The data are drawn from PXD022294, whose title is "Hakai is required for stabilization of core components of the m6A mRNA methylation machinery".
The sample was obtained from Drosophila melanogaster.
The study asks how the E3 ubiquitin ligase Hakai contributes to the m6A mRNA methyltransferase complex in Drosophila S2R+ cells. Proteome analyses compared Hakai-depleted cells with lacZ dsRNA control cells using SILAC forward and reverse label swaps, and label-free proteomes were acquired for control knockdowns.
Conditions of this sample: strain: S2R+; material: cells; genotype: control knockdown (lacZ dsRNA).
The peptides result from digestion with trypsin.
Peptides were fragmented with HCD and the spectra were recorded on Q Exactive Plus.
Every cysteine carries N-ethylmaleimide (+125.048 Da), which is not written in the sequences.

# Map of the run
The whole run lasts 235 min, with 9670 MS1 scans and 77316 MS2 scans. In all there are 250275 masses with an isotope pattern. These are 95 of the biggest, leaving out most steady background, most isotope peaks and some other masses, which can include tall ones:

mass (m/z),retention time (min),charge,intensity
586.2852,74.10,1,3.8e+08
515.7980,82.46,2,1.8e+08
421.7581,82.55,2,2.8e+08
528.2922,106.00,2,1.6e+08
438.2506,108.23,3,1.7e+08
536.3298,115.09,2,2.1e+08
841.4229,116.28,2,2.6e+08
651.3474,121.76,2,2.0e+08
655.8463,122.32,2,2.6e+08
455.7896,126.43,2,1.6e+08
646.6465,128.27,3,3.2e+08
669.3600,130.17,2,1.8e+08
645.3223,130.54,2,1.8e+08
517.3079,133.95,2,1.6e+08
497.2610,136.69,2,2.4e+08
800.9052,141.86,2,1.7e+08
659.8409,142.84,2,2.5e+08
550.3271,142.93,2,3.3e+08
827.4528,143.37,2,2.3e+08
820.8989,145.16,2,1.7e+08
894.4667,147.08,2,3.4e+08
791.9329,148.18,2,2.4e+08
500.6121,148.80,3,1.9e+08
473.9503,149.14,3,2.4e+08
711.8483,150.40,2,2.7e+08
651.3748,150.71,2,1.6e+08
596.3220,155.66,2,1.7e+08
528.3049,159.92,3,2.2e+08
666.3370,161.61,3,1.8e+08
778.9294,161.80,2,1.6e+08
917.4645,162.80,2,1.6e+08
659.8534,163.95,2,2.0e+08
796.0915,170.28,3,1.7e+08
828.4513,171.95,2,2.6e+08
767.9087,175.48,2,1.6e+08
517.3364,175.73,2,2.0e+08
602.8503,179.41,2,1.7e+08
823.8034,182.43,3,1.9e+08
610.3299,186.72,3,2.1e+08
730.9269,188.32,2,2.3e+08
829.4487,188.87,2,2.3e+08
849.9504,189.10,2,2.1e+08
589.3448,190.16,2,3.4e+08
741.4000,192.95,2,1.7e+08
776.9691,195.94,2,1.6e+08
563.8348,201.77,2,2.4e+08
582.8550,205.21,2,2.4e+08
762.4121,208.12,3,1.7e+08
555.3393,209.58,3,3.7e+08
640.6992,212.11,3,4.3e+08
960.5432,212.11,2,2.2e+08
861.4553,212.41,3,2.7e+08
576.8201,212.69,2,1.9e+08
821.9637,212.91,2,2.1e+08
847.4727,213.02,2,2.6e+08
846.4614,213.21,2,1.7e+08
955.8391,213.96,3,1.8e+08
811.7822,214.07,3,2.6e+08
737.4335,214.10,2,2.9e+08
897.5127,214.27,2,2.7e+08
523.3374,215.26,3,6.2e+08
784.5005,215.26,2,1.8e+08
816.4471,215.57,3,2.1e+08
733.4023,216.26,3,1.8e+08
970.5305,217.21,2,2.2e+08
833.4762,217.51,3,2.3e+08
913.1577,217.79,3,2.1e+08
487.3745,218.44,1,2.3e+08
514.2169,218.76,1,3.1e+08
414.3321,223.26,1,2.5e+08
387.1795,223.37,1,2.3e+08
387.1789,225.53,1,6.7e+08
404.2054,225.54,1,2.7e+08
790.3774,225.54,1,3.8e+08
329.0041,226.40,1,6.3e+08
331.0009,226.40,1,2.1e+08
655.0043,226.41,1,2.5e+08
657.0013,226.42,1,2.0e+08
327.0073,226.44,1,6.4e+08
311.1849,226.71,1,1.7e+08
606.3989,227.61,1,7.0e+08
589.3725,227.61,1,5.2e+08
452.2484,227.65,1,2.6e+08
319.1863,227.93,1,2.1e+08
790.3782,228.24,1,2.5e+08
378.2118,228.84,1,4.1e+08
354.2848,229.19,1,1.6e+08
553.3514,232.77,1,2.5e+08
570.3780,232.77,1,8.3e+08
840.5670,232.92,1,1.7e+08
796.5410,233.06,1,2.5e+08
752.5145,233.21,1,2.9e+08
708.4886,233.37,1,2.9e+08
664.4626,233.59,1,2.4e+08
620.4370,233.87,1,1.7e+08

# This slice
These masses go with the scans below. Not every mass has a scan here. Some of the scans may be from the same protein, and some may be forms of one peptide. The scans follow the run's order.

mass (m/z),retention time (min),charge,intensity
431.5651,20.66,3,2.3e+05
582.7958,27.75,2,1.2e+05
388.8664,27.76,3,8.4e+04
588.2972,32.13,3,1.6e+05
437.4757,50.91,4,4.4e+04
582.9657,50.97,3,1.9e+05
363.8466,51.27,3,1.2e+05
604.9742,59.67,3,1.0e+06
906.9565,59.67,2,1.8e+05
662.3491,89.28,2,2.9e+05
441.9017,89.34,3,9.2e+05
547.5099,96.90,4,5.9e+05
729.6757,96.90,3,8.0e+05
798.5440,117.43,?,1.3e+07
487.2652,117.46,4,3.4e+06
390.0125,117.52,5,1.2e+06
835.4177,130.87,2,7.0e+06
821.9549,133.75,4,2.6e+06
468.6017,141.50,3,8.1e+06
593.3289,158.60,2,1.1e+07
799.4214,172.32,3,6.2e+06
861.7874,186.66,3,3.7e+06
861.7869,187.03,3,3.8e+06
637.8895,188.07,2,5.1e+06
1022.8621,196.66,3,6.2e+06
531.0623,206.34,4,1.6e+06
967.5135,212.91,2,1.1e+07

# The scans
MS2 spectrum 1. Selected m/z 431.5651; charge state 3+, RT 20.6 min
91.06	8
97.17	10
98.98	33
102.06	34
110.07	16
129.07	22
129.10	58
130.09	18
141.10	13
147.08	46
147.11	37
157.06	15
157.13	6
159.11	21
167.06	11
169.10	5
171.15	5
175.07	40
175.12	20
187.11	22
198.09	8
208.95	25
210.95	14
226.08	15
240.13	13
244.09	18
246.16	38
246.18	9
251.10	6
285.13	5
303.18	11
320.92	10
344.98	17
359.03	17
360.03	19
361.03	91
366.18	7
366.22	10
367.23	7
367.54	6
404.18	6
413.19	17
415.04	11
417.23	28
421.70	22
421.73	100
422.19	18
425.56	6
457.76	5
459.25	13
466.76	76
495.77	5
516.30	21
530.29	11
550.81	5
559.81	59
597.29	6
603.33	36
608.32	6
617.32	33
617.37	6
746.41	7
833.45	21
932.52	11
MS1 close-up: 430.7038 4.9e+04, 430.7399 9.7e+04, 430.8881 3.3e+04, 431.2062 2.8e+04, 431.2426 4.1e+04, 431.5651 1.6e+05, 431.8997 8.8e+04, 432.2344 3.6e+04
Peak identities:
- 147.11: y1 +K
- 617.37: y5
- 746.41: y6 +E
- 833.45: y7 +S
- 417.23: y7²⁺
- 932.52: y8 +V
- 466.76: y8²⁺
- 516.30: y9²⁺ +V
- 559.81: y10²⁺ +S
- 603.33: y11²⁺ +S
- 175.07: b2 +SS
- 129.10: y1-H2O
- 130.09: y1-NH3
- 457.76: y8-H2O²⁺
- 550.81: y10-H2O²⁺
- 157.06: b2-H2O
- 244.09: b3-H2O
- 147.08: a2
- 425.56: prec-H2O³⁺
- 102.06: E immonium
Interpretation: SSSVVSEADKRK
Est. probability: 99%
Protein: LD22662p (SNF4Agamma, Q9VDD2)

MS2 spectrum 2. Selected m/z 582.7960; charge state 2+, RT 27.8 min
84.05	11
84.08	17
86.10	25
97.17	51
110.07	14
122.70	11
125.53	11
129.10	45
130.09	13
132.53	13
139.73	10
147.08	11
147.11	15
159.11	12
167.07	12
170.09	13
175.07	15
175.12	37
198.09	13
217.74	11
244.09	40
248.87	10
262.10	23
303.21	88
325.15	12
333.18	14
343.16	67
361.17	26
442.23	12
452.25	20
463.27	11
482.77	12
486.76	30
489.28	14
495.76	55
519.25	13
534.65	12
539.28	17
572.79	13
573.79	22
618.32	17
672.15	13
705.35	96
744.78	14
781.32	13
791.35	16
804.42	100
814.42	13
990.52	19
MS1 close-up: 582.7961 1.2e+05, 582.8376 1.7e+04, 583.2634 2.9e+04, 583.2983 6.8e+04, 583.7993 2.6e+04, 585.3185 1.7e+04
Compared with scan 1, the neutral mass is about 128.10 Da lighter. Shared peaks include scan 1's b2. Shifted by that mass, divided by the ion's charge: scan 1's y5 to 489.28 (y4 here), y6 to 618.32 (y5 here), y7 to 705.35 (y6 here), y8 to 804.42 (y7 here), y9²⁺ to 452.25 (y8²⁺ here).
Peak identities:
- 175.12: y1 +R
- 303.21: y2 +K
- 489.28: y4 +AD
- 618.32: y5 +E
- 705.35: y6 +S
- 804.42: y7 +V
- 452.25: y8²⁺ +V
- 990.52: y9 +S
- 495.76: y9²⁺
- 539.28: y10²⁺ +S
- 175.07: b2 +SS
- 262.10: b3 +S
- 361.17: b4 +V
- 486.76: y9-H2O²⁺
- 244.09: b3-H2O
- 343.16: b4-H2O
- 442.23: b5-H2O
- 147.08: a2
- 333.18: a4
- 573.79: prec-H2O²⁺
- 84.05: E-H2O immonium
- 84.08: K-NH3 immonium
Interpretation: SSSVVSEADKR
Est. probability: 99%
Protein: LD22662p (SNF4Agamma, Q9VDD2)

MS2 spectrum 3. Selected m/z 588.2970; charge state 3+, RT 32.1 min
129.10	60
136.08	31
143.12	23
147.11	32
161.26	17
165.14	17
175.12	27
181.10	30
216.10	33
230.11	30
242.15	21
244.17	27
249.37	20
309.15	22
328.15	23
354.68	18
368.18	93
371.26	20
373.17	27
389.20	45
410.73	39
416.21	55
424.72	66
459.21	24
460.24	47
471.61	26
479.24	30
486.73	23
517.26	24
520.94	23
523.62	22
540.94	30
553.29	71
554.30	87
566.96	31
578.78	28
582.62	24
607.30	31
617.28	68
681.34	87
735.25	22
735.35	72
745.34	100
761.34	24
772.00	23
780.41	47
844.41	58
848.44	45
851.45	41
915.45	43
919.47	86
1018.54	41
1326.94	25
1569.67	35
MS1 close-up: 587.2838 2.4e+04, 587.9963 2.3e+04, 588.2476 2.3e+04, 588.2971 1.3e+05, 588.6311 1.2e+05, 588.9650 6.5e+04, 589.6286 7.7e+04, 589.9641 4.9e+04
Peak identities:
- 175.12: y1 +R
- 459.21: y3 +HM(ox)
- 230.11: y3²⁺
- 617.28: y5 +SA
- 309.15: y5²⁺
- 745.34: y6 +Q
- 373.17: y6²⁺
- 844.41: y7 +V
- 915.45: y8 +A
- 517.26: y13³⁺
- 540.94: y14³⁺ +A
- 479.24: b5
- 607.30: b6 +Q
- 735.35: b7 +Q
- 368.18: b7²⁺
- 848.44: b8 +L
- 424.72: b8²⁺
- 919.47: b9 +A
- 460.24: b9²⁺
- 1018.54: b10 +V
- 553.29: y5-CH4SO
- 681.34: y6-CH4SO
- 780.41: y7-CH4SO
- 851.45: y8-CH4SO
- 416.21: b8-NH3²⁺
- 566.96: prec-CH4SO³⁺
- 582.62: prec-NH3³⁺
- 216.10: int. QS
- 242.15: int. QL
Interpretation: AAAHQQQLAVQSAHM(ox)R
Est. probability: 99%
Protein: LD22662p (SNF4Agamma, Q9VDD2)

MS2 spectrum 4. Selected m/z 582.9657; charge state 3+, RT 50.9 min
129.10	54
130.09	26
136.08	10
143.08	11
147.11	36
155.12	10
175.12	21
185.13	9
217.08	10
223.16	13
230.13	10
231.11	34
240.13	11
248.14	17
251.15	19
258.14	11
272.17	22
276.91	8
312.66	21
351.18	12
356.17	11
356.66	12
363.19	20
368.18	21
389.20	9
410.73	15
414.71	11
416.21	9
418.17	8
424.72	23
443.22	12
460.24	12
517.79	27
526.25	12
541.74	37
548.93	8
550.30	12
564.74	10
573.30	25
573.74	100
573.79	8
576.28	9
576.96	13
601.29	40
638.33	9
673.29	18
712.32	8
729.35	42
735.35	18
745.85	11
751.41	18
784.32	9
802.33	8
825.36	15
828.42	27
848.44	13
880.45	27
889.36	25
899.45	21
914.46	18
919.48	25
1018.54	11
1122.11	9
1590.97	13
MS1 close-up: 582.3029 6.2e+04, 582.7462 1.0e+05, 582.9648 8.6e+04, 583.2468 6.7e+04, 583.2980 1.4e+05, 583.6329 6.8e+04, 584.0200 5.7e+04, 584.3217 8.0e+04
Relative to scan 3, this peptide measures about 15.99 Da lighter. Recurring here: that scan's b7, b7²⁺, b8, b8²⁺, b9, b9²⁺, b10 and y1. Moved by the same mass: scan 3's y3 to 443.22, y5 to 601.29, y6 to 729.35, y7 to 828.42, y8 to 899.45.
Peak identities:
- 175.12: y1 +R
- 443.22: y3 +HM
- 601.29: y5 +SA
- 729.35: y6 +Q
- 828.42: y7 +V
- 414.71: y7²⁺
- 899.45: y8 +A
- 143.08: b2 +AA
- 351.18: b4 +AH
- 735.35: b7 +QQQ
- 368.18: b7²⁺
- 848.44: b8 +L
- 424.72: b8²⁺
- 919.48: b9 +A
- 460.24: b9²⁺
- 1018.54: b10 +V
- 712.32: y6-NH3
- 356.17: y6-H2O²⁺
- 356.66: y6-NH3²⁺
- 231.11: b5-H2O²⁺
- 416.21: b8-NH3²⁺
- 576.96: prec-H2O³⁺
Interpretation: AAAHQQQLAVQSAHMR
Est. probability: 99%
Protein: LD22662p (SNF4Agamma, Q9VDD2)
Likely also present: QFSEM(ox)YSEK, 2+, precursor 582.75. Ions: y1 147.11, y3 363.19, y4 526.25, y5 673.29, y6 802.33, y7 889.36

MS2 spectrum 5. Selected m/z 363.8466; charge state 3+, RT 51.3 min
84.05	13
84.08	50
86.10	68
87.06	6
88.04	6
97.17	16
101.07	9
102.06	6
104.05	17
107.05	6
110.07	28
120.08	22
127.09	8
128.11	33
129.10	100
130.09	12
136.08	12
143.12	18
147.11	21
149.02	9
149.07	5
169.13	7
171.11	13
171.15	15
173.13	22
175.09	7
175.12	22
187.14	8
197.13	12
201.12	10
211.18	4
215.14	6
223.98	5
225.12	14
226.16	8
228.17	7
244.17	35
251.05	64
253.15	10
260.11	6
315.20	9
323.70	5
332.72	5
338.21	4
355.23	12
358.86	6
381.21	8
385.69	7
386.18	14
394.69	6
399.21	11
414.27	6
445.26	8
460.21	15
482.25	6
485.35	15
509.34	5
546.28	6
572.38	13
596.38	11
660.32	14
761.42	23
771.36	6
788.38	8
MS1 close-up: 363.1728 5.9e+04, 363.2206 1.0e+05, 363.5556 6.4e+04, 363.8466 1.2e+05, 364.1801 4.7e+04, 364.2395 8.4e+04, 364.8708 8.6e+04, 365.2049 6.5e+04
Peak identities:
- 175.12: y1 +R
- 399.21: y3 +SH
- 546.28: y4 +F
- 660.32: y5 +N
- 788.38: y6 +Q
- 394.69: y6²⁺
- 460.21: y7²⁺ +M
- 171.11: b2 +VA
- 771.36: y6-NH3
- 385.69: y6-H2O²⁺
- 386.18: y6-NH3²⁺
- 143.12: a2
- 84.05: Q-NH3 immonium
- 87.06: N immonium
- 101.07: Q immonium
- 104.05: M immonium
- 110.07: H immonium
- 120.08: F immonium
Interpretation: VAMQNFSHR
Est. probability: 99%
Protein: LD22662p (SNF4Agamma, Q9VDD2)

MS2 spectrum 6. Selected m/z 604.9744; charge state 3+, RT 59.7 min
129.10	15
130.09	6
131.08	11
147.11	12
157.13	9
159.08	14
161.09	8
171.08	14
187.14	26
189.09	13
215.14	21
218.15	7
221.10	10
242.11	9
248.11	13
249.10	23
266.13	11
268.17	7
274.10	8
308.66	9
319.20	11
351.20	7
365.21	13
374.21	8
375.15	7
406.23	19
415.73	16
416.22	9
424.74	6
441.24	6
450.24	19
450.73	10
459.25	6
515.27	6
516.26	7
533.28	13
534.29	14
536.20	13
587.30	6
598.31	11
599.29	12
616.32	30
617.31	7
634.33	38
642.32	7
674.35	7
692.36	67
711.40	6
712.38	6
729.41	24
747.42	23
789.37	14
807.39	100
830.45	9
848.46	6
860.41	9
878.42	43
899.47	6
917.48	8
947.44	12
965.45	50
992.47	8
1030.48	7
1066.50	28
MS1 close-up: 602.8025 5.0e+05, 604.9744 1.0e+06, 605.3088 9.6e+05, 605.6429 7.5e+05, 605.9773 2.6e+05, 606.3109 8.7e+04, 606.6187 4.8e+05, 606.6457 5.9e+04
Peak identities:
- 147.11: y1 +K
- 218.15: y2 +A
- 319.20: y3 +T
- 406.23: y4 +S
- 534.29: y5 +Q
- 692.36: y7 +GT
- 807.39: y8 +D
- 878.42: y9 +A
- 965.45: y10 +S
- 1066.50: y11 +T
- 266.13: b2 +QH
- 533.28: b5 +PAV
- 634.33: b6 +T
- 747.42: b7 +I
- 374.21: b7²⁺
- 848.46: b8 +T
- 424.74: b8²⁺
- 129.10: y1-H2O
- 130.09: y1-NH3
- 674.35: y7-H2O
- 789.37: y8-H2O
- 860.41: y9-H2O
- 947.44: y10-H2O
- 248.11: b2-H2O
- 249.10: b2-NH3
- 515.27: b5-H2O
- 516.26: b5-NH3
- 616.32: b6-H2O
- 308.66: b6-H2O²⁺
- 729.41: b7-H2O
- 365.21: b7-H2O²⁺
- 830.45: b8-H2O
- 415.73: b8-H2O²⁺
- 416.22: b8-NH3²⁺
- 917.48: b9-H2O
- 459.25: b9-H2O²⁺
- 131.08: int. SA-CO
- 159.08: int. SA
- 161.09: int. TS-CO
- 171.08: int. TS-H2O
- 187.14: int. TI-CO
- 189.09: int. TS
- 215.14: int. TI
- 268.17: int. PAV
- 274.10: int. SAD
- 375.15: int. TSAD
Interpretation: QHPAVTITSADGTQSTAK
Est. probability: 99%
Protein: LD22662p (SNF4Agamma, Q9VDD2)

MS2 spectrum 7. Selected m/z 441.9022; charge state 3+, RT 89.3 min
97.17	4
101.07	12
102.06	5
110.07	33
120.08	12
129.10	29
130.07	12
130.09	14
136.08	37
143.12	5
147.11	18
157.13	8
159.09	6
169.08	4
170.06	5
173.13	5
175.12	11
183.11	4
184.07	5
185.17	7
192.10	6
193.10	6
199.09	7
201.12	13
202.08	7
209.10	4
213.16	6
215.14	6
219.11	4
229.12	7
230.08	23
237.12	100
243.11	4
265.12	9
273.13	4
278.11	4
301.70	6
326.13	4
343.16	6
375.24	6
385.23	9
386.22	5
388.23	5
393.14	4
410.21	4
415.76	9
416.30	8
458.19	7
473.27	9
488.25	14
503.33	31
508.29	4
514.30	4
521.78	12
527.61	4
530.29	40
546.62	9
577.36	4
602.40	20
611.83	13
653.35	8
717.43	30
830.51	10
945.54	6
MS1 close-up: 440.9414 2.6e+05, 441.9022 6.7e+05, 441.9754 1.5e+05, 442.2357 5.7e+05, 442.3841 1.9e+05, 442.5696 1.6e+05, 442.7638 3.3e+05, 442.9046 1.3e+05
Peak identities:
- 147.11: y1 +K
- 416.30: y3 +LR
- 503.33: y4 +S
- 602.40: y5 +V
- 301.70: y5²⁺
- 717.43: y6 +D
- 830.51: y7 +L
- 415.76: y7²⁺
- 945.54: y8 +D
- 473.27: y8²⁺
- 530.29: y9²⁺ +N
- 611.83: y10²⁺ +Y
- 265.12: b2 +TY
- 129.10: y1-H2O
- 130.09: y1-NH3
- 521.78: y9-NH3²⁺
- 237.12: a2
- 173.13: int. SL-CO
- 183.11: int. SL-H2O
- 201.12: int. SL
- 202.08: int. ND-CO
- 229.12: int. DL
- 230.08: int. ND
- 278.11: int. YN
- 343.16: int. NDL
- 393.14: int. YND
- 458.19: int. NDLD
- 136.08: Y immonium
Interpretation: TYNDLDVSLRK
Est. probability: 99%
Protein: LD22662p (SNF4Agamma, Q9VDD2)

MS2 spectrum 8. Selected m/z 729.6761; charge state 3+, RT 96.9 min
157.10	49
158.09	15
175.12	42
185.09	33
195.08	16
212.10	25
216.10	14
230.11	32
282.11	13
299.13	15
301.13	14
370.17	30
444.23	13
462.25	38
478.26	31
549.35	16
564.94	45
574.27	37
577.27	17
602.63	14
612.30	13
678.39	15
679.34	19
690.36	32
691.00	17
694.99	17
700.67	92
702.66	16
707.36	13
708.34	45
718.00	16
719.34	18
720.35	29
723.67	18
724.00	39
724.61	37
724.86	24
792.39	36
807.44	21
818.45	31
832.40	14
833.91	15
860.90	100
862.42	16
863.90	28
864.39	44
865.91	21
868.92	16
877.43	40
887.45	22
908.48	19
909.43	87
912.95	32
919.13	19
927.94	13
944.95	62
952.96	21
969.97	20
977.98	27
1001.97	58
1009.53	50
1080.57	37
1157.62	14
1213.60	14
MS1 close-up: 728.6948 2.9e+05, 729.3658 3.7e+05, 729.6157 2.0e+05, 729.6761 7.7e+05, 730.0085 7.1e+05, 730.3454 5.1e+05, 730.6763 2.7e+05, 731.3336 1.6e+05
Peak identities:
- 175.12: y1 +R
- 462.25: y3 +TW
- 577.27: y4 +D
- 690.36: y5 +L
- 818.45: y6 +K
- 478.26: y7²⁺ +H
- 1213.60: y9 +EE
- 792.39: y12²⁺ +EQL
- 865.91: y13²⁺ +M(ox)
- 909.43: y14²⁺ +S
- 944.95: y15²⁺ +A
- 1001.97: y16²⁺ +N
- 700.67: y17³⁺ +P
- 185.09: b2 +SP
- 299.13: b3 +N
- 370.17: b4 +A
- 158.09: y1-NH3
- 833.91: y13-CH4SO²⁺
- 877.43: y14-CH4SO²⁺
- 912.95: y15-CH4SO²⁺
- 969.97: y16-CH4SO²⁺
- 282.11: b3-NH3
- 157.10: a2
- 708.34: prec-CH4SO³⁺
- 723.67: prec-H2O³⁺
- 724.00: prec-NH3³⁺
Interpretation: SPNASM(ox)EQLEEHKLDTWR
Est. probability: 99%
Protein: LD22662p (SNF4Agamma, Q9VDD2)

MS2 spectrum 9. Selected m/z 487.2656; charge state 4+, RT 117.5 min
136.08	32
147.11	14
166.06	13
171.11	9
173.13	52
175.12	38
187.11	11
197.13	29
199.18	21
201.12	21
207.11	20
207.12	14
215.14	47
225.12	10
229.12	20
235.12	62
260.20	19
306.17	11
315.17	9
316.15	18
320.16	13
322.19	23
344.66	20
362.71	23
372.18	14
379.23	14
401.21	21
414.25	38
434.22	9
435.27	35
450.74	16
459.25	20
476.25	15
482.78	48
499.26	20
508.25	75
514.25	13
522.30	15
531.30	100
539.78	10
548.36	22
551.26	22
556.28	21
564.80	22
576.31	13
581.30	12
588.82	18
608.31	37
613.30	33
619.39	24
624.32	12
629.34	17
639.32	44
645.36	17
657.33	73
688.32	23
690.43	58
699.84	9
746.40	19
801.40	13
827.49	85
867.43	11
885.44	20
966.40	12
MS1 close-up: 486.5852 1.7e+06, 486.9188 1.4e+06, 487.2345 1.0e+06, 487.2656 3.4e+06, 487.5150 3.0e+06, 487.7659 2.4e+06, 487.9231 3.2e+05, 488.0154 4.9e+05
Peak identities:
- 175.12: y1 +R
- 322.19: y2 +F
- 435.27: y3 +L
- 548.36: y4 +I
- 619.39: y5 +A
- 690.43: y6 +A
- 827.49: y7 +H
- 414.25: y7²⁺
- 482.78: y8²⁺ +H
- 531.30: y9²⁺ +P
- 588.82: y10²⁺ +D
- 645.36: y11²⁺ +L
- 171.11: b2 +GL
- 499.26: b5 +RGD
- 556.28: b6 +G
- 657.33: b7 +T
- 885.44: b9 +LD
- 699.84: b14²⁺
- 639.32: b7-H2O
- 320.16: b7-H2O²⁺
- 867.43: b9-H2O
- 434.22: b9-H2O²⁺
- 629.34: a7
- 197.13: int. TL-H2O
- 201.12: int. LD-CO
- 207.12: int. PH-CO
- 215.14: int. TL
- 229.12: int. LD
- 235.12: int. PH
- 372.18: int. PHH
- 514.25: int. PHHAA
Interpretation: GLRGDGTLDPHHAAILFR
Est. probability: 99%
Protein: LD22662p (SNF4Agamma, Q9VDD2)

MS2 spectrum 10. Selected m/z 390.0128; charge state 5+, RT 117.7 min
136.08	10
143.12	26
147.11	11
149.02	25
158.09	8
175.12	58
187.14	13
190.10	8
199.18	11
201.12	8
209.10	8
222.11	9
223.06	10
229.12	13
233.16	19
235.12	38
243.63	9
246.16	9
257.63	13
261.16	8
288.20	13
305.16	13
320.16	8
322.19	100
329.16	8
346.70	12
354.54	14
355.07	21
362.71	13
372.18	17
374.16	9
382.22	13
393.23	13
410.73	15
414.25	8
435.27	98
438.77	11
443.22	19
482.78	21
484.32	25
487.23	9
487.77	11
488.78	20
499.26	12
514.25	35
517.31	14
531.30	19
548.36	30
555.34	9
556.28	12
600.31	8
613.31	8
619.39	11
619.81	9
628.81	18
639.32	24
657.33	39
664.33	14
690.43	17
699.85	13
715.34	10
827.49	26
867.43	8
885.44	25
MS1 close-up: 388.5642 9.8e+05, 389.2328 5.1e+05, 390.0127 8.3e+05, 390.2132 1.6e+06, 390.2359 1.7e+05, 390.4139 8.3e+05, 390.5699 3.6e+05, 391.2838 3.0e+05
The same neutral mass as scan 9, in a different charge state and at about the same time. The peaks in common include scan 9's y3, y4, y5, y6, y7, y7²⁺, y8²⁺ and y9²⁺.
Peak identities:
- 175.12: y1 +R
- 322.19: y2 +F
- 435.27: y3 +L
- 548.36: y4 +I
- 619.39: y5 +A
- 690.43: y6 +A
- 827.49: y7 +H
- 414.25: y7²⁺
- 482.78: y8²⁺ +H
- 531.30: y9²⁺ +P
- 354.54: y9³⁺
- 499.26: b5
- 556.28: b6 +G
- 657.33: b7 +T
- 885.44: b9 +LD
- 628.81: b12²⁺ +PHH
- 664.33: b13²⁺ +A
- 699.85: b14²⁺ +A
- 158.09: y1-NH3
- 305.16: y2-NH3
- 639.32: b7-H2O
- 320.16: b7-H2O²⁺
- 867.43: b9-H2O
- 619.81: b12-H2O²⁺
- 143.12: a2
- 201.12: int. LD-CO
- 209.10: int. HA
- 229.12: int. LD
- 233.16: int. LF-CO
- 235.12: int. PH
- 261.16: int. LF
- 329.16: int. RGD
- 372.18: int. PHH
- 393.23: int. HAAI
- 514.25: int. PHHAA
Interpretation: GLRGDGTLDPHHAAILFR
Est. probability: 99%
Protein: LD22662p (SNF4Agamma, Q9VDD2)

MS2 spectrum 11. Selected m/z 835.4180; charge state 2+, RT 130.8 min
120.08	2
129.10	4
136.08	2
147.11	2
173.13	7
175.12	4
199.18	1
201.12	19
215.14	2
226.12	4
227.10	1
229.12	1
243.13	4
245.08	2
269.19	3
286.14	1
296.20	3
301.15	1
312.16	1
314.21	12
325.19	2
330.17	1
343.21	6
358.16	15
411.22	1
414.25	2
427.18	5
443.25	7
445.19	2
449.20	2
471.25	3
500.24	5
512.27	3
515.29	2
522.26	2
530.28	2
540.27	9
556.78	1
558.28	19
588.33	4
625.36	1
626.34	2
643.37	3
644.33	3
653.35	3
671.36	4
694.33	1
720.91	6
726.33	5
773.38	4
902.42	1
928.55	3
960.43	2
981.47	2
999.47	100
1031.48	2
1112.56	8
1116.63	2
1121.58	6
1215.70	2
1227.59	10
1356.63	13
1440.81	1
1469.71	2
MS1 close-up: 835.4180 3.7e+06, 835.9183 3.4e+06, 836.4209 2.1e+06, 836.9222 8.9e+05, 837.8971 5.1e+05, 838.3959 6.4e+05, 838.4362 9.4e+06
Peak identities:
- 175.12: y1 +R
- 343.21: y3 +PA
- 414.25: y4 +A
- 515.29: y5 +T
- 773.38: y7 +EE
- 902.42: y8 +E
- 999.47: y9 +P
- 500.24: y9²⁺
- 1112.56: y10 +I
- 556.78: y10²⁺
- 1227.59: y11 +D
- 1356.63: y12 +E
- 1469.71: y13 +I
- 201.12: b2 +SL
- 314.21: b3 +I
- 443.25: b4 +E
- 558.28: b5 +D
- 671.36: b6 +I
- 981.47: y9-H2O
- 296.20: b3-H2O
- 540.27: b5-H2O
- 653.35: b6-H2O
- 173.13: a2
- 530.28: a5
- 643.37: a6
- 215.14: int. IE-CO
- 227.10: int. PE
- 229.12: int. DI
- 243.13: int. IE
- 245.08: int. ED
- 358.16: int. IED
- 471.25: int. LIED
Interpretation: SLIEDIPEEETAPAR
Est. probability: 99%
Protein: LD22662p (SNF4Agamma, Q9VDD2)

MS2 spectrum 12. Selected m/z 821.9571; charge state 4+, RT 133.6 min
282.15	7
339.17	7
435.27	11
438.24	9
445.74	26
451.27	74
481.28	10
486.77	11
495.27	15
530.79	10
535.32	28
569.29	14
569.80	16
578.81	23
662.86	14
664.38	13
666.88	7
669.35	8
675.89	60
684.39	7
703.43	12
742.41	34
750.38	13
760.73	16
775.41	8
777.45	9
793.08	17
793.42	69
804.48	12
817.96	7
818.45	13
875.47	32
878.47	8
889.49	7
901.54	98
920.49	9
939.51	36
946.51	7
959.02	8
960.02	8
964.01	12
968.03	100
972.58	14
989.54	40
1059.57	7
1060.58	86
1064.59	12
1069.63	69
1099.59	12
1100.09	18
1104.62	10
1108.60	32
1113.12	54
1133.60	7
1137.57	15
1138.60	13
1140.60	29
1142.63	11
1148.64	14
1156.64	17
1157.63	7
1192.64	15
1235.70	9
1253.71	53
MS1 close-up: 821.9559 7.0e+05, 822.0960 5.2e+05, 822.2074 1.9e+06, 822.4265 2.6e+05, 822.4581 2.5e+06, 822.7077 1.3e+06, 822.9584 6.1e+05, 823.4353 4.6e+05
Peak identities:
- 703.43: y7
- 804.48: y8 +T
- 901.54: y9 +P
- 451.27: y9²⁺
- 972.58: y10 +A
- 1069.63: y11 +P
- 535.32: y11²⁺
- 1253.71: y13 +PS
- 675.89: y14²⁺ +P
- 1064.59: y22²⁺
- 1113.12: y23²⁺ +P
- 742.41: y23³⁺
- 1148.64: y24²⁺ +A
- 435.27: b4
- 664.38: b6 +TQ
- 793.42: b7 +E
- 445.74: b8²⁺ +P
- 989.54: b9 +V
- 495.27: b9²⁺
- 1060.58: b10 +A
- 530.79: b10²⁺
- 1157.63: b11 +P
- 939.51: b18²⁺
- 968.03: b19²⁺ +G
- 1108.60: b22²⁺ +PPS
- 1192.64: b24²⁺ +PA
- 1235.70: y13-H2O
- 666.88: y14-H2O²⁺
- 775.41: b7-H2O
- 486.77: b9-NH3²⁺
- 1140.60: b11-NH3
- 959.02: b19-H2O²⁺
- 1099.59: b22-H2O²⁺
- 1100.09: b22-NH3²⁺
- 282.15: int. PPS
- 339.17: int. GPPS
Interpretation: ALLHTQEPVAPPSRPSPVGPPSPAPTSSVIVAK
Est. probability: 99%
Protein: LD22662p (SNF4Agamma, Q9VDD2)

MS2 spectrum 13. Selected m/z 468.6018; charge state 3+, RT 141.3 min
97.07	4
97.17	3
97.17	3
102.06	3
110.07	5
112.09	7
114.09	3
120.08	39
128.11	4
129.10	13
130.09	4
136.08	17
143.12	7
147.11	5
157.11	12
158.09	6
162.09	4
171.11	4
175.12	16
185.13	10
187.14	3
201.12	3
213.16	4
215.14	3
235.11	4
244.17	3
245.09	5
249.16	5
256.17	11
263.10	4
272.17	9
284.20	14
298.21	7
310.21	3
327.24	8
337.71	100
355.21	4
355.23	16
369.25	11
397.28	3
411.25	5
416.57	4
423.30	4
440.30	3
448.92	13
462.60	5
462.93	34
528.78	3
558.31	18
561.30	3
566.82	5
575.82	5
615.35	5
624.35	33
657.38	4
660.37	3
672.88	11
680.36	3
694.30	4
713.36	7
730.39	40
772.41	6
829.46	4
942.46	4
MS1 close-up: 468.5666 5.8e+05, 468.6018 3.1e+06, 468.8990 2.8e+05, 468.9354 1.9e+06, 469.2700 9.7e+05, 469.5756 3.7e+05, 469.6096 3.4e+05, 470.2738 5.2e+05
Peak identities:
- 175.12: y1 +R
- 272.17: y2 +P
- 337.71: y5²⁺ +VFR
- 575.82: y9²⁺
- 624.35: y10²⁺ +P
- 416.57: y10³⁺
- 355.21: b3 +RPT
- 730.39: b6 +IFD
- 829.46: b7 +V
- 566.82: b9²⁺ +FR
- 157.11: y1-H2O
- 158.09: y1-NH3
- 411.25: y3-NH3
- 558.31: y4-NH3
- 657.38: y5-NH3
- 772.41: y6-NH3
- 713.36: b6-NH3
- 462.60: prec-H2O³⁺
- 462.93: prec-NH3³⁺
- 187.14: int. TI-CO
- 215.14: int. TI
- 235.11: int. FD-CO
- 263.10: int. FD
- 112.09: R-NH3 immonium
- 120.08: F immonium
Interpretation: RPTIFDVFRPR
Est. probability: 99%
Protein: LD22662p (SNF4Agamma, Q9VDD2)

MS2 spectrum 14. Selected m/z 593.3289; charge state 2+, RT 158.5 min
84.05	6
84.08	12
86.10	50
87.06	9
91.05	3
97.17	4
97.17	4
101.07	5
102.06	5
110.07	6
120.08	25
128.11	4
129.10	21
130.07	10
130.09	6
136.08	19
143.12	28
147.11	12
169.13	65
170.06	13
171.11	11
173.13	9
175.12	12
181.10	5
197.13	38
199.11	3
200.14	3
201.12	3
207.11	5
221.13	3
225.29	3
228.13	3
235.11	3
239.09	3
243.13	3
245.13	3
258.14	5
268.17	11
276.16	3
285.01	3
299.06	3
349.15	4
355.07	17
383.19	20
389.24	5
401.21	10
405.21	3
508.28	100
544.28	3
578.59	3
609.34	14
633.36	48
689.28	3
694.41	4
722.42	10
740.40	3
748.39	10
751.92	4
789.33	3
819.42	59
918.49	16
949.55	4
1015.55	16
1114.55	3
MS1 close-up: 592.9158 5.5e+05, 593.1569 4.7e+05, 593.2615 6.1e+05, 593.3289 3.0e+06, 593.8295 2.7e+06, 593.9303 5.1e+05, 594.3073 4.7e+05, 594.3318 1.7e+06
Peak identities:
- 147.11: y1 +K
- 276.16: y2 +E
- 389.24: y3 +L
- 633.36: y5 +PF
- 748.39: y6 +D
- 819.42: y7 +A
- 918.49: y8 +V
- 1015.55: y9 +P
- 508.28: y9²⁺
- 171.11: b2 +GL
- 268.17: b3 +P
- 129.10: y1-H2O
- 130.09: y1-NH3
- 258.14: y2-H2O
- 401.21: y7-H2O²⁺
- 143.12: a2
- 169.13: int. PV-CO
- 197.13: int. PV
- 243.13: int. LE
- 245.13: int. PF
- 383.19: int. PVAD
- 84.05: E-H2O immonium
- 84.08: K-NH3 immonium
- 86.10: L/I immonium
- 102.06: E immonium
- 120.08: F immonium
Interpretation: GLPVADPFLEK
Est. probability: 99%
Protein: LD22662p (SNF4Agamma, Q9VDD2)

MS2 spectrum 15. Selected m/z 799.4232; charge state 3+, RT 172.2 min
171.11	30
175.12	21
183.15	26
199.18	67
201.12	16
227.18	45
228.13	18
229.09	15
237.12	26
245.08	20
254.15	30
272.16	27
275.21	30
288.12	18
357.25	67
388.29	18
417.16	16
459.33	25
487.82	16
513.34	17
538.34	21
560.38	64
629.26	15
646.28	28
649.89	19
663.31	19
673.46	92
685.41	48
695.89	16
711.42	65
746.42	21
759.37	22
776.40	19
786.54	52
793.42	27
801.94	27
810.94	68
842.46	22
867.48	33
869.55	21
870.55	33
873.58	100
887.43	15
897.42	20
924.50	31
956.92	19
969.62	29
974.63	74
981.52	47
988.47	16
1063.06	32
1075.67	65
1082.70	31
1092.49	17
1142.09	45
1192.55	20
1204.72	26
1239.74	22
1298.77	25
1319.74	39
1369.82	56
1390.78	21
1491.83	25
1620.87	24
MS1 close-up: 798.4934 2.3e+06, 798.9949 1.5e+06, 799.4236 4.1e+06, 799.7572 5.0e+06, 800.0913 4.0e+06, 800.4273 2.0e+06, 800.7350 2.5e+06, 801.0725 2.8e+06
Peak identities:
- 275.21: y2 +KK
- 388.29: y3 +L
- 459.33: y4 +A
- 560.38: y5 +T
- 673.46: y6 +I
- 786.54: y7 +I
- 873.58: y8 +S
- 974.63: y9 +T
- 487.82: y9²⁺
- 1075.67: y10 +T
- 538.34: y10²⁺
- 1204.72: y11 +E
- 1319.74: y12 +D
- 1390.78: y13 +A
- 695.89: y13²⁺
- 1491.83: y14 +T
- 746.42: y14²⁺
- 1620.87: y15 +E
- 810.94: y15²⁺
- 867.48: y16²⁺ +I
- 924.50: y17²⁺ +N
- 981.52: y18²⁺ +N
- 1063.06: y19²⁺ +Y
- 1142.09: y21²⁺ +GT
- 171.11: b2 +IG
- 272.16: b3 +T
- 663.31: b6 +YNN
- 776.40: b7 +I
- 1192.55: b11
- 801.94: y15-H2O²⁺
- 254.15: b3-H2O
- 646.28: b6-NH3
- 759.37: b7-NH3
- 887.43: b8-H2O
- 988.47: b9-H2O
- 793.42: prec-H2O³⁺
- 199.18: int. II-CO
- 201.12: int. SI
- 227.18: int. II
- 228.13: int. NI
- 229.09: int. NN
- 245.08: int. DE
- 288.12: int. TAD
- 417.16: int. ETAD
Interpretation: IGTYNNIETADETTSIITALKK
Est. probability: 99%
Protein: LD22662p (SNF4Agamma, Q9VDD2)

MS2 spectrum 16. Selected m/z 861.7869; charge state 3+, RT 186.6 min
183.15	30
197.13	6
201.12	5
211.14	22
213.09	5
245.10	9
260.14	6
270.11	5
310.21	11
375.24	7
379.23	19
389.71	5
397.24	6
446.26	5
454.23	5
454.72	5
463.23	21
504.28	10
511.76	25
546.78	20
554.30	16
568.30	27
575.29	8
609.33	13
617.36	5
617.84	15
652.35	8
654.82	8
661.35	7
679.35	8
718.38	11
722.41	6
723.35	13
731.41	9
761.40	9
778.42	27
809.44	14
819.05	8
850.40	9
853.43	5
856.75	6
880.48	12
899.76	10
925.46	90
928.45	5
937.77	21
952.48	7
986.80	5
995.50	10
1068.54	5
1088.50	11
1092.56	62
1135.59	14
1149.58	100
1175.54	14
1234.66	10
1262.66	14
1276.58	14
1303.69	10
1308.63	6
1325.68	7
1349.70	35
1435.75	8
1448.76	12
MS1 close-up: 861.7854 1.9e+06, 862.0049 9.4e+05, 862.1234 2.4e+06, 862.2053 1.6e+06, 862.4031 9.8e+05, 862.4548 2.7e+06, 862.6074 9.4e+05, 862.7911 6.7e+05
Peak identities:
- 446.26: y4
- 609.33: y5 +Y
- 722.41: y6 +L
- 809.44: y7 +S
- 880.48: y8 +A
- 995.50: y9 +D
- 1092.56: y10 +P
- 546.78: y10²⁺
- 1149.58: y11 +G
- 575.29: y11²⁺
- 1262.66: y12 +I
- 1349.70: y13 +S
- 1448.76: y14 +V
- 679.35: b6
- 778.42: b7 +V
- 389.71: b7²⁺
- 925.46: b8 +M(ox)
- 463.23: b8²⁺
- 511.76: b9²⁺ +P
- 1135.59: b10 +L
- 568.30: b10²⁺
- 1234.66: b11 +V
- 617.84: b11²⁺
- 661.35: b12²⁺ +S
- 454.23: b8-H2O²⁺
- 454.72: b8-NH3²⁺
- 1303.69: b12-H2O
- 652.35: b12-H2O²⁺
- 183.15: int. PL-CO
- 201.12: int. SI
- 211.14: int. PL
- 213.09: int. PD
- 245.10: int. M(ox)P
- 270.11: int. GPD
- 310.21: int. PLV
- 397.24: int. PLVS
Interpretation: SVLHNQVM(ox)PLVSIGPDASLYDAIK
Est. probability: 99%
Protein: LD22662p (SNF4Agamma, Q9VDD2)

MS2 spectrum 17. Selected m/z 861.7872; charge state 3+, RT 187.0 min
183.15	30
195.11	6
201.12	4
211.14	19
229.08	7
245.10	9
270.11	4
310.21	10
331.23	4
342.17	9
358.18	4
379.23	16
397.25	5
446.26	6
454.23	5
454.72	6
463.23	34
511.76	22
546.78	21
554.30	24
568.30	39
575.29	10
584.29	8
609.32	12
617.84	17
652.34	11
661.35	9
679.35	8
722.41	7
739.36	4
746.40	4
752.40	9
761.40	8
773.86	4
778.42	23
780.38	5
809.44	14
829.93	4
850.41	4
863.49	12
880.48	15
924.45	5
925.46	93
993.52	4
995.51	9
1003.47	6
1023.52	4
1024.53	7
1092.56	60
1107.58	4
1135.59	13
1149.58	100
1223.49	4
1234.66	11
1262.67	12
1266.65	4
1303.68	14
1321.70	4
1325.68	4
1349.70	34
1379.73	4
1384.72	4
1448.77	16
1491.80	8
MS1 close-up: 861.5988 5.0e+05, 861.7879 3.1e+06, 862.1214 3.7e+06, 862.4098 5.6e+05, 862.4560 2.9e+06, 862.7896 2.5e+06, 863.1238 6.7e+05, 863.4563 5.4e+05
The same precursor as scan 16 and at about the same time. Recurring here: scan 16's y9, y10, y10²⁺, y11, y11²⁺, y12, y13 and y14.
Peak identities:
- 331.23: y3 +AIK
- 446.26: y4 +D
- 609.32: y5 +Y
- 722.41: y6 +L
- 809.44: y7 +S
- 880.48: y8 +A
- 995.51: y9 +D
- 1092.56: y10 +P
- 546.78: y10²⁺
- 1149.58: y11 +G
- 575.29: y11²⁺
- 1262.67: y12 +I
- 1349.70: y13 +S
- 1448.77: y14 +V
- 679.35: b6
- 778.42: b7 +V
- 925.46: b8 +M(ox)
- 463.23: b8²⁺
- 511.76: b9²⁺ +P
- 1135.59: b10 +L
- 568.30: b10²⁺
- 1234.66: b11 +V
- 617.84: b11²⁺
- 1321.70: b12 +S
- 661.35: b12²⁺
- 1491.80: b14 +IG
- 746.40: b14²⁺
- 454.23: b8-H2O²⁺
- 454.72: b8-NH3²⁺
- 1303.68: b12-H2O
- 652.34: b12-H2O²⁺
- 183.15: int. PL-CO
- 201.12: int. SI
- 211.14: int. PL
- 245.10: int. M(ox)P
- 270.11: int. GPD
- 310.21: int. PLV
- 358.18: int. M(ox)PL
- 397.25: int. PLVS
Interpretation: SVLHNQVM(ox)PLVSIGPDASLYDAIK
Est. probability: 99%
Protein: LD22662p (SNF4Agamma, Q9VDD2)

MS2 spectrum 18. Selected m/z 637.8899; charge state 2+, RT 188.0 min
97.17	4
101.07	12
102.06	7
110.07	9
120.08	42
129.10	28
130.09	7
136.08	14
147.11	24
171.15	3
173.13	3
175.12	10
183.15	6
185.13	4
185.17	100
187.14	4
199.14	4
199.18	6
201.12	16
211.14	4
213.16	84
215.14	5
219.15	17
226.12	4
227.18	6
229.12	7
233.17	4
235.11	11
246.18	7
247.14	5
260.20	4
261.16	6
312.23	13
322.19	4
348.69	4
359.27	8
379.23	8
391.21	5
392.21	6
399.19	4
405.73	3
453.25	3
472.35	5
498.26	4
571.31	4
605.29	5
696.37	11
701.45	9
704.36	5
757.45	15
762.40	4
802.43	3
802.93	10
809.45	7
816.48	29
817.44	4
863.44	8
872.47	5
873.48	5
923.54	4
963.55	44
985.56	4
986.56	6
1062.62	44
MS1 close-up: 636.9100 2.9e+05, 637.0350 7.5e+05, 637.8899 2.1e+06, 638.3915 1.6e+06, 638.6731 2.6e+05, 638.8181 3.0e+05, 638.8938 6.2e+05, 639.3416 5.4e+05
Peak identities:
- 147.11: y1 +K
- 246.18: y2 +V
- 359.27: y3 +L
- 472.35: y4 +L
- 701.45: y6 +TQ
- 816.48: y7 +D
- 963.55: y8 +F
- 1062.62: y9 +V
- 213.16: b2 +LV
- 312.23: b3 +V
- 129.10: y1-H2O
- 130.09: y1-NH3
- 185.17: a2
- 171.15: int. VV-CO
- 199.14: int. VV
- 199.18: int. LL-CO
- 219.15: int. VF-CO
- 227.18: int. LL
- 247.14: int. VF
- 101.07: Q immonium
- 120.08: F immonium
Interpretation: LVVFDTQLLVK
Est. probability: 99%
Protein: LD22662p (SNF4Agamma, Q9VDD2)

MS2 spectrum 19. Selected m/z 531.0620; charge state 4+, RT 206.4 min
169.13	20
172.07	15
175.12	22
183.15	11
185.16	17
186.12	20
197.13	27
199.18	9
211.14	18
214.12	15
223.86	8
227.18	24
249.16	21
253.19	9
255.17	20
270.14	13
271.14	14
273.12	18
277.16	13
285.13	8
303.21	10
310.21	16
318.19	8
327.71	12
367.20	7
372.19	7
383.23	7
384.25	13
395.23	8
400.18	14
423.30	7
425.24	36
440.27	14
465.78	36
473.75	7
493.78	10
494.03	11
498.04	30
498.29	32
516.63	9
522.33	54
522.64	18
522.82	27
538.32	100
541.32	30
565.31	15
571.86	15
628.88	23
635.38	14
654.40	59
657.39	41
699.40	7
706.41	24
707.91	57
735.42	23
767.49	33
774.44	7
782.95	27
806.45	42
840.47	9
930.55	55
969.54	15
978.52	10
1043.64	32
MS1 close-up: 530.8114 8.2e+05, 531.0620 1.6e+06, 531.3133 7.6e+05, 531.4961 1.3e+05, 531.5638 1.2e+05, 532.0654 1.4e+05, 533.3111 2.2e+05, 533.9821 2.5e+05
Peak identities:
- 175.12: y1 +R
- 303.21: y2 +K
- 440.27: y3 +H
- 541.32: y4 +T
- 654.40: y5 +L
- 327.71: y5²⁺
- 767.49: y6 +I
- 384.25: y6²⁺
- 930.55: y7 +Y
- 465.78: y7²⁺
- 1043.64: y8 +L
- 522.33: y8²⁺
- 571.86: y9²⁺ +V
- 628.88: y10²⁺ +N
- 657.39: y11²⁺ +G
- 707.91: y12²⁺ +T
- 211.14: b2 +LP
- 310.21: b3 +V
- 423.30: b4 +I
- 538.32: b5 +D
- 635.38: b6 +P
- 706.41: b7 +A
- 978.52: b10 +TGN
- 699.40: y12-NH3²⁺
- 782.95: y14-H2O²⁺
- 840.47: y15-H2O²⁺
- 183.15: a2
- 169.13: int. PV-CO
- 172.07: int. GN
- 186.12: int. NV-CO
- 197.13: int. PV
- 199.18: int. IL-CO
- 214.12: int. NV
- 227.18: int. IL
- 249.16: int. LY-CO
- 270.14: int. PAT
- 271.14: int. GNV
- 273.12: int. TGN
- 277.16: int. LY
- 372.19: int. TGNV
- 425.24: int. PVID
Interpretation: LPVIDPATGNVLYILTHKR picked at isotope +1
Est. probability: 98%
Protein: LD22662p (SNF4Agamma, Q9VDD2)

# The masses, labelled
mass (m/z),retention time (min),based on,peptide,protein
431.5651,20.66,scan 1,SSSVVSEADKRK,SNF4Agamma
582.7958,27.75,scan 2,SSSVVSEADKR,SNF4Agamma
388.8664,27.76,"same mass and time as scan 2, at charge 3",SSSVVSEADKR,SNF4Agamma
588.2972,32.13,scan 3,AAAHQQQLAVQSAHM(ox)R,SNF4Agamma
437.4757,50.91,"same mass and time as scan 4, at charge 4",AAAHQQQLAVQSAHMR,SNF4Agamma
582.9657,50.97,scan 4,AAAHQQQLAVQSAHMR,SNF4Agamma
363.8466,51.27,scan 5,VAMQNFSHR,SNF4Agamma
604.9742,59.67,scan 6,QHPAVTITSADGTQSTAK,SNF4Agamma
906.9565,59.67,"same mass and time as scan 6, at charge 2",QHPAVTITSADGTQSTAK,SNF4Agamma
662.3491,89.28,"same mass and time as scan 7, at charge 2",TYNDLDVSLRK,SNF4Agamma
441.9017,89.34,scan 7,TYNDLDVSLRK,SNF4Agamma
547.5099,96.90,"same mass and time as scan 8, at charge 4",SPNASM(ox)EQLEEHKLDTWR,SNF4Agamma
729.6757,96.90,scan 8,SPNASM(ox)EQLEEHKLDTWR,SNF4Agamma
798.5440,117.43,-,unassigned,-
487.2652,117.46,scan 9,GLRGDGTLDPHHAAILFR,SNF4Agamma
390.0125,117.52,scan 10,GLRGDGTLDPHHAAILFR,SNF4Agamma
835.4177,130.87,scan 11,SLIEDIPEEETAPAR,SNF4Agamma
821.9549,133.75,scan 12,ALLHTQEPVAPPSRPSPVGPPSPAPTSSVIVAK,SNF4Agamma
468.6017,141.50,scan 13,RPTIFDVFRPR,SNF4Agamma
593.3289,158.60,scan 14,GLPVADPFLEK,SNF4Agamma
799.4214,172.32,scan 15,IGTYNNIETADETTSIITALKK,SNF4Agamma
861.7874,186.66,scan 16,SVLHNQVM(ox)PLVSIGPDASLYDAIK,SNF4Agamma
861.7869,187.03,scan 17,SVLHNQVM(ox)PLVSIGPDASLYDAIK,SNF4Agamma
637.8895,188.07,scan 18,LVVFDTQLLVK,SNF4Agamma
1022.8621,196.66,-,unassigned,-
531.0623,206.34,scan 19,LPVIDPATGNVLYILTHKR picked at isotope +1,SNF4Agamma
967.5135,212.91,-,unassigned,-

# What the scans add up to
- Scans 1, 2, 3, 4, 5, 6, 7, 8, 9, 10, 11, 12, 13, 14, 15, 16, 17, 18 and 19: 16 peptides of LD22662p (SNF4Agamma, Q9VDD2). These scans cover residues 299-331, 680-690, 759-785, 831-842, 845-860, 879-896, 900-910, 943-953, 996-1037, 1047-1065, 1092-1113, 1148-1158 and 1272-1286 of its 1400 residues.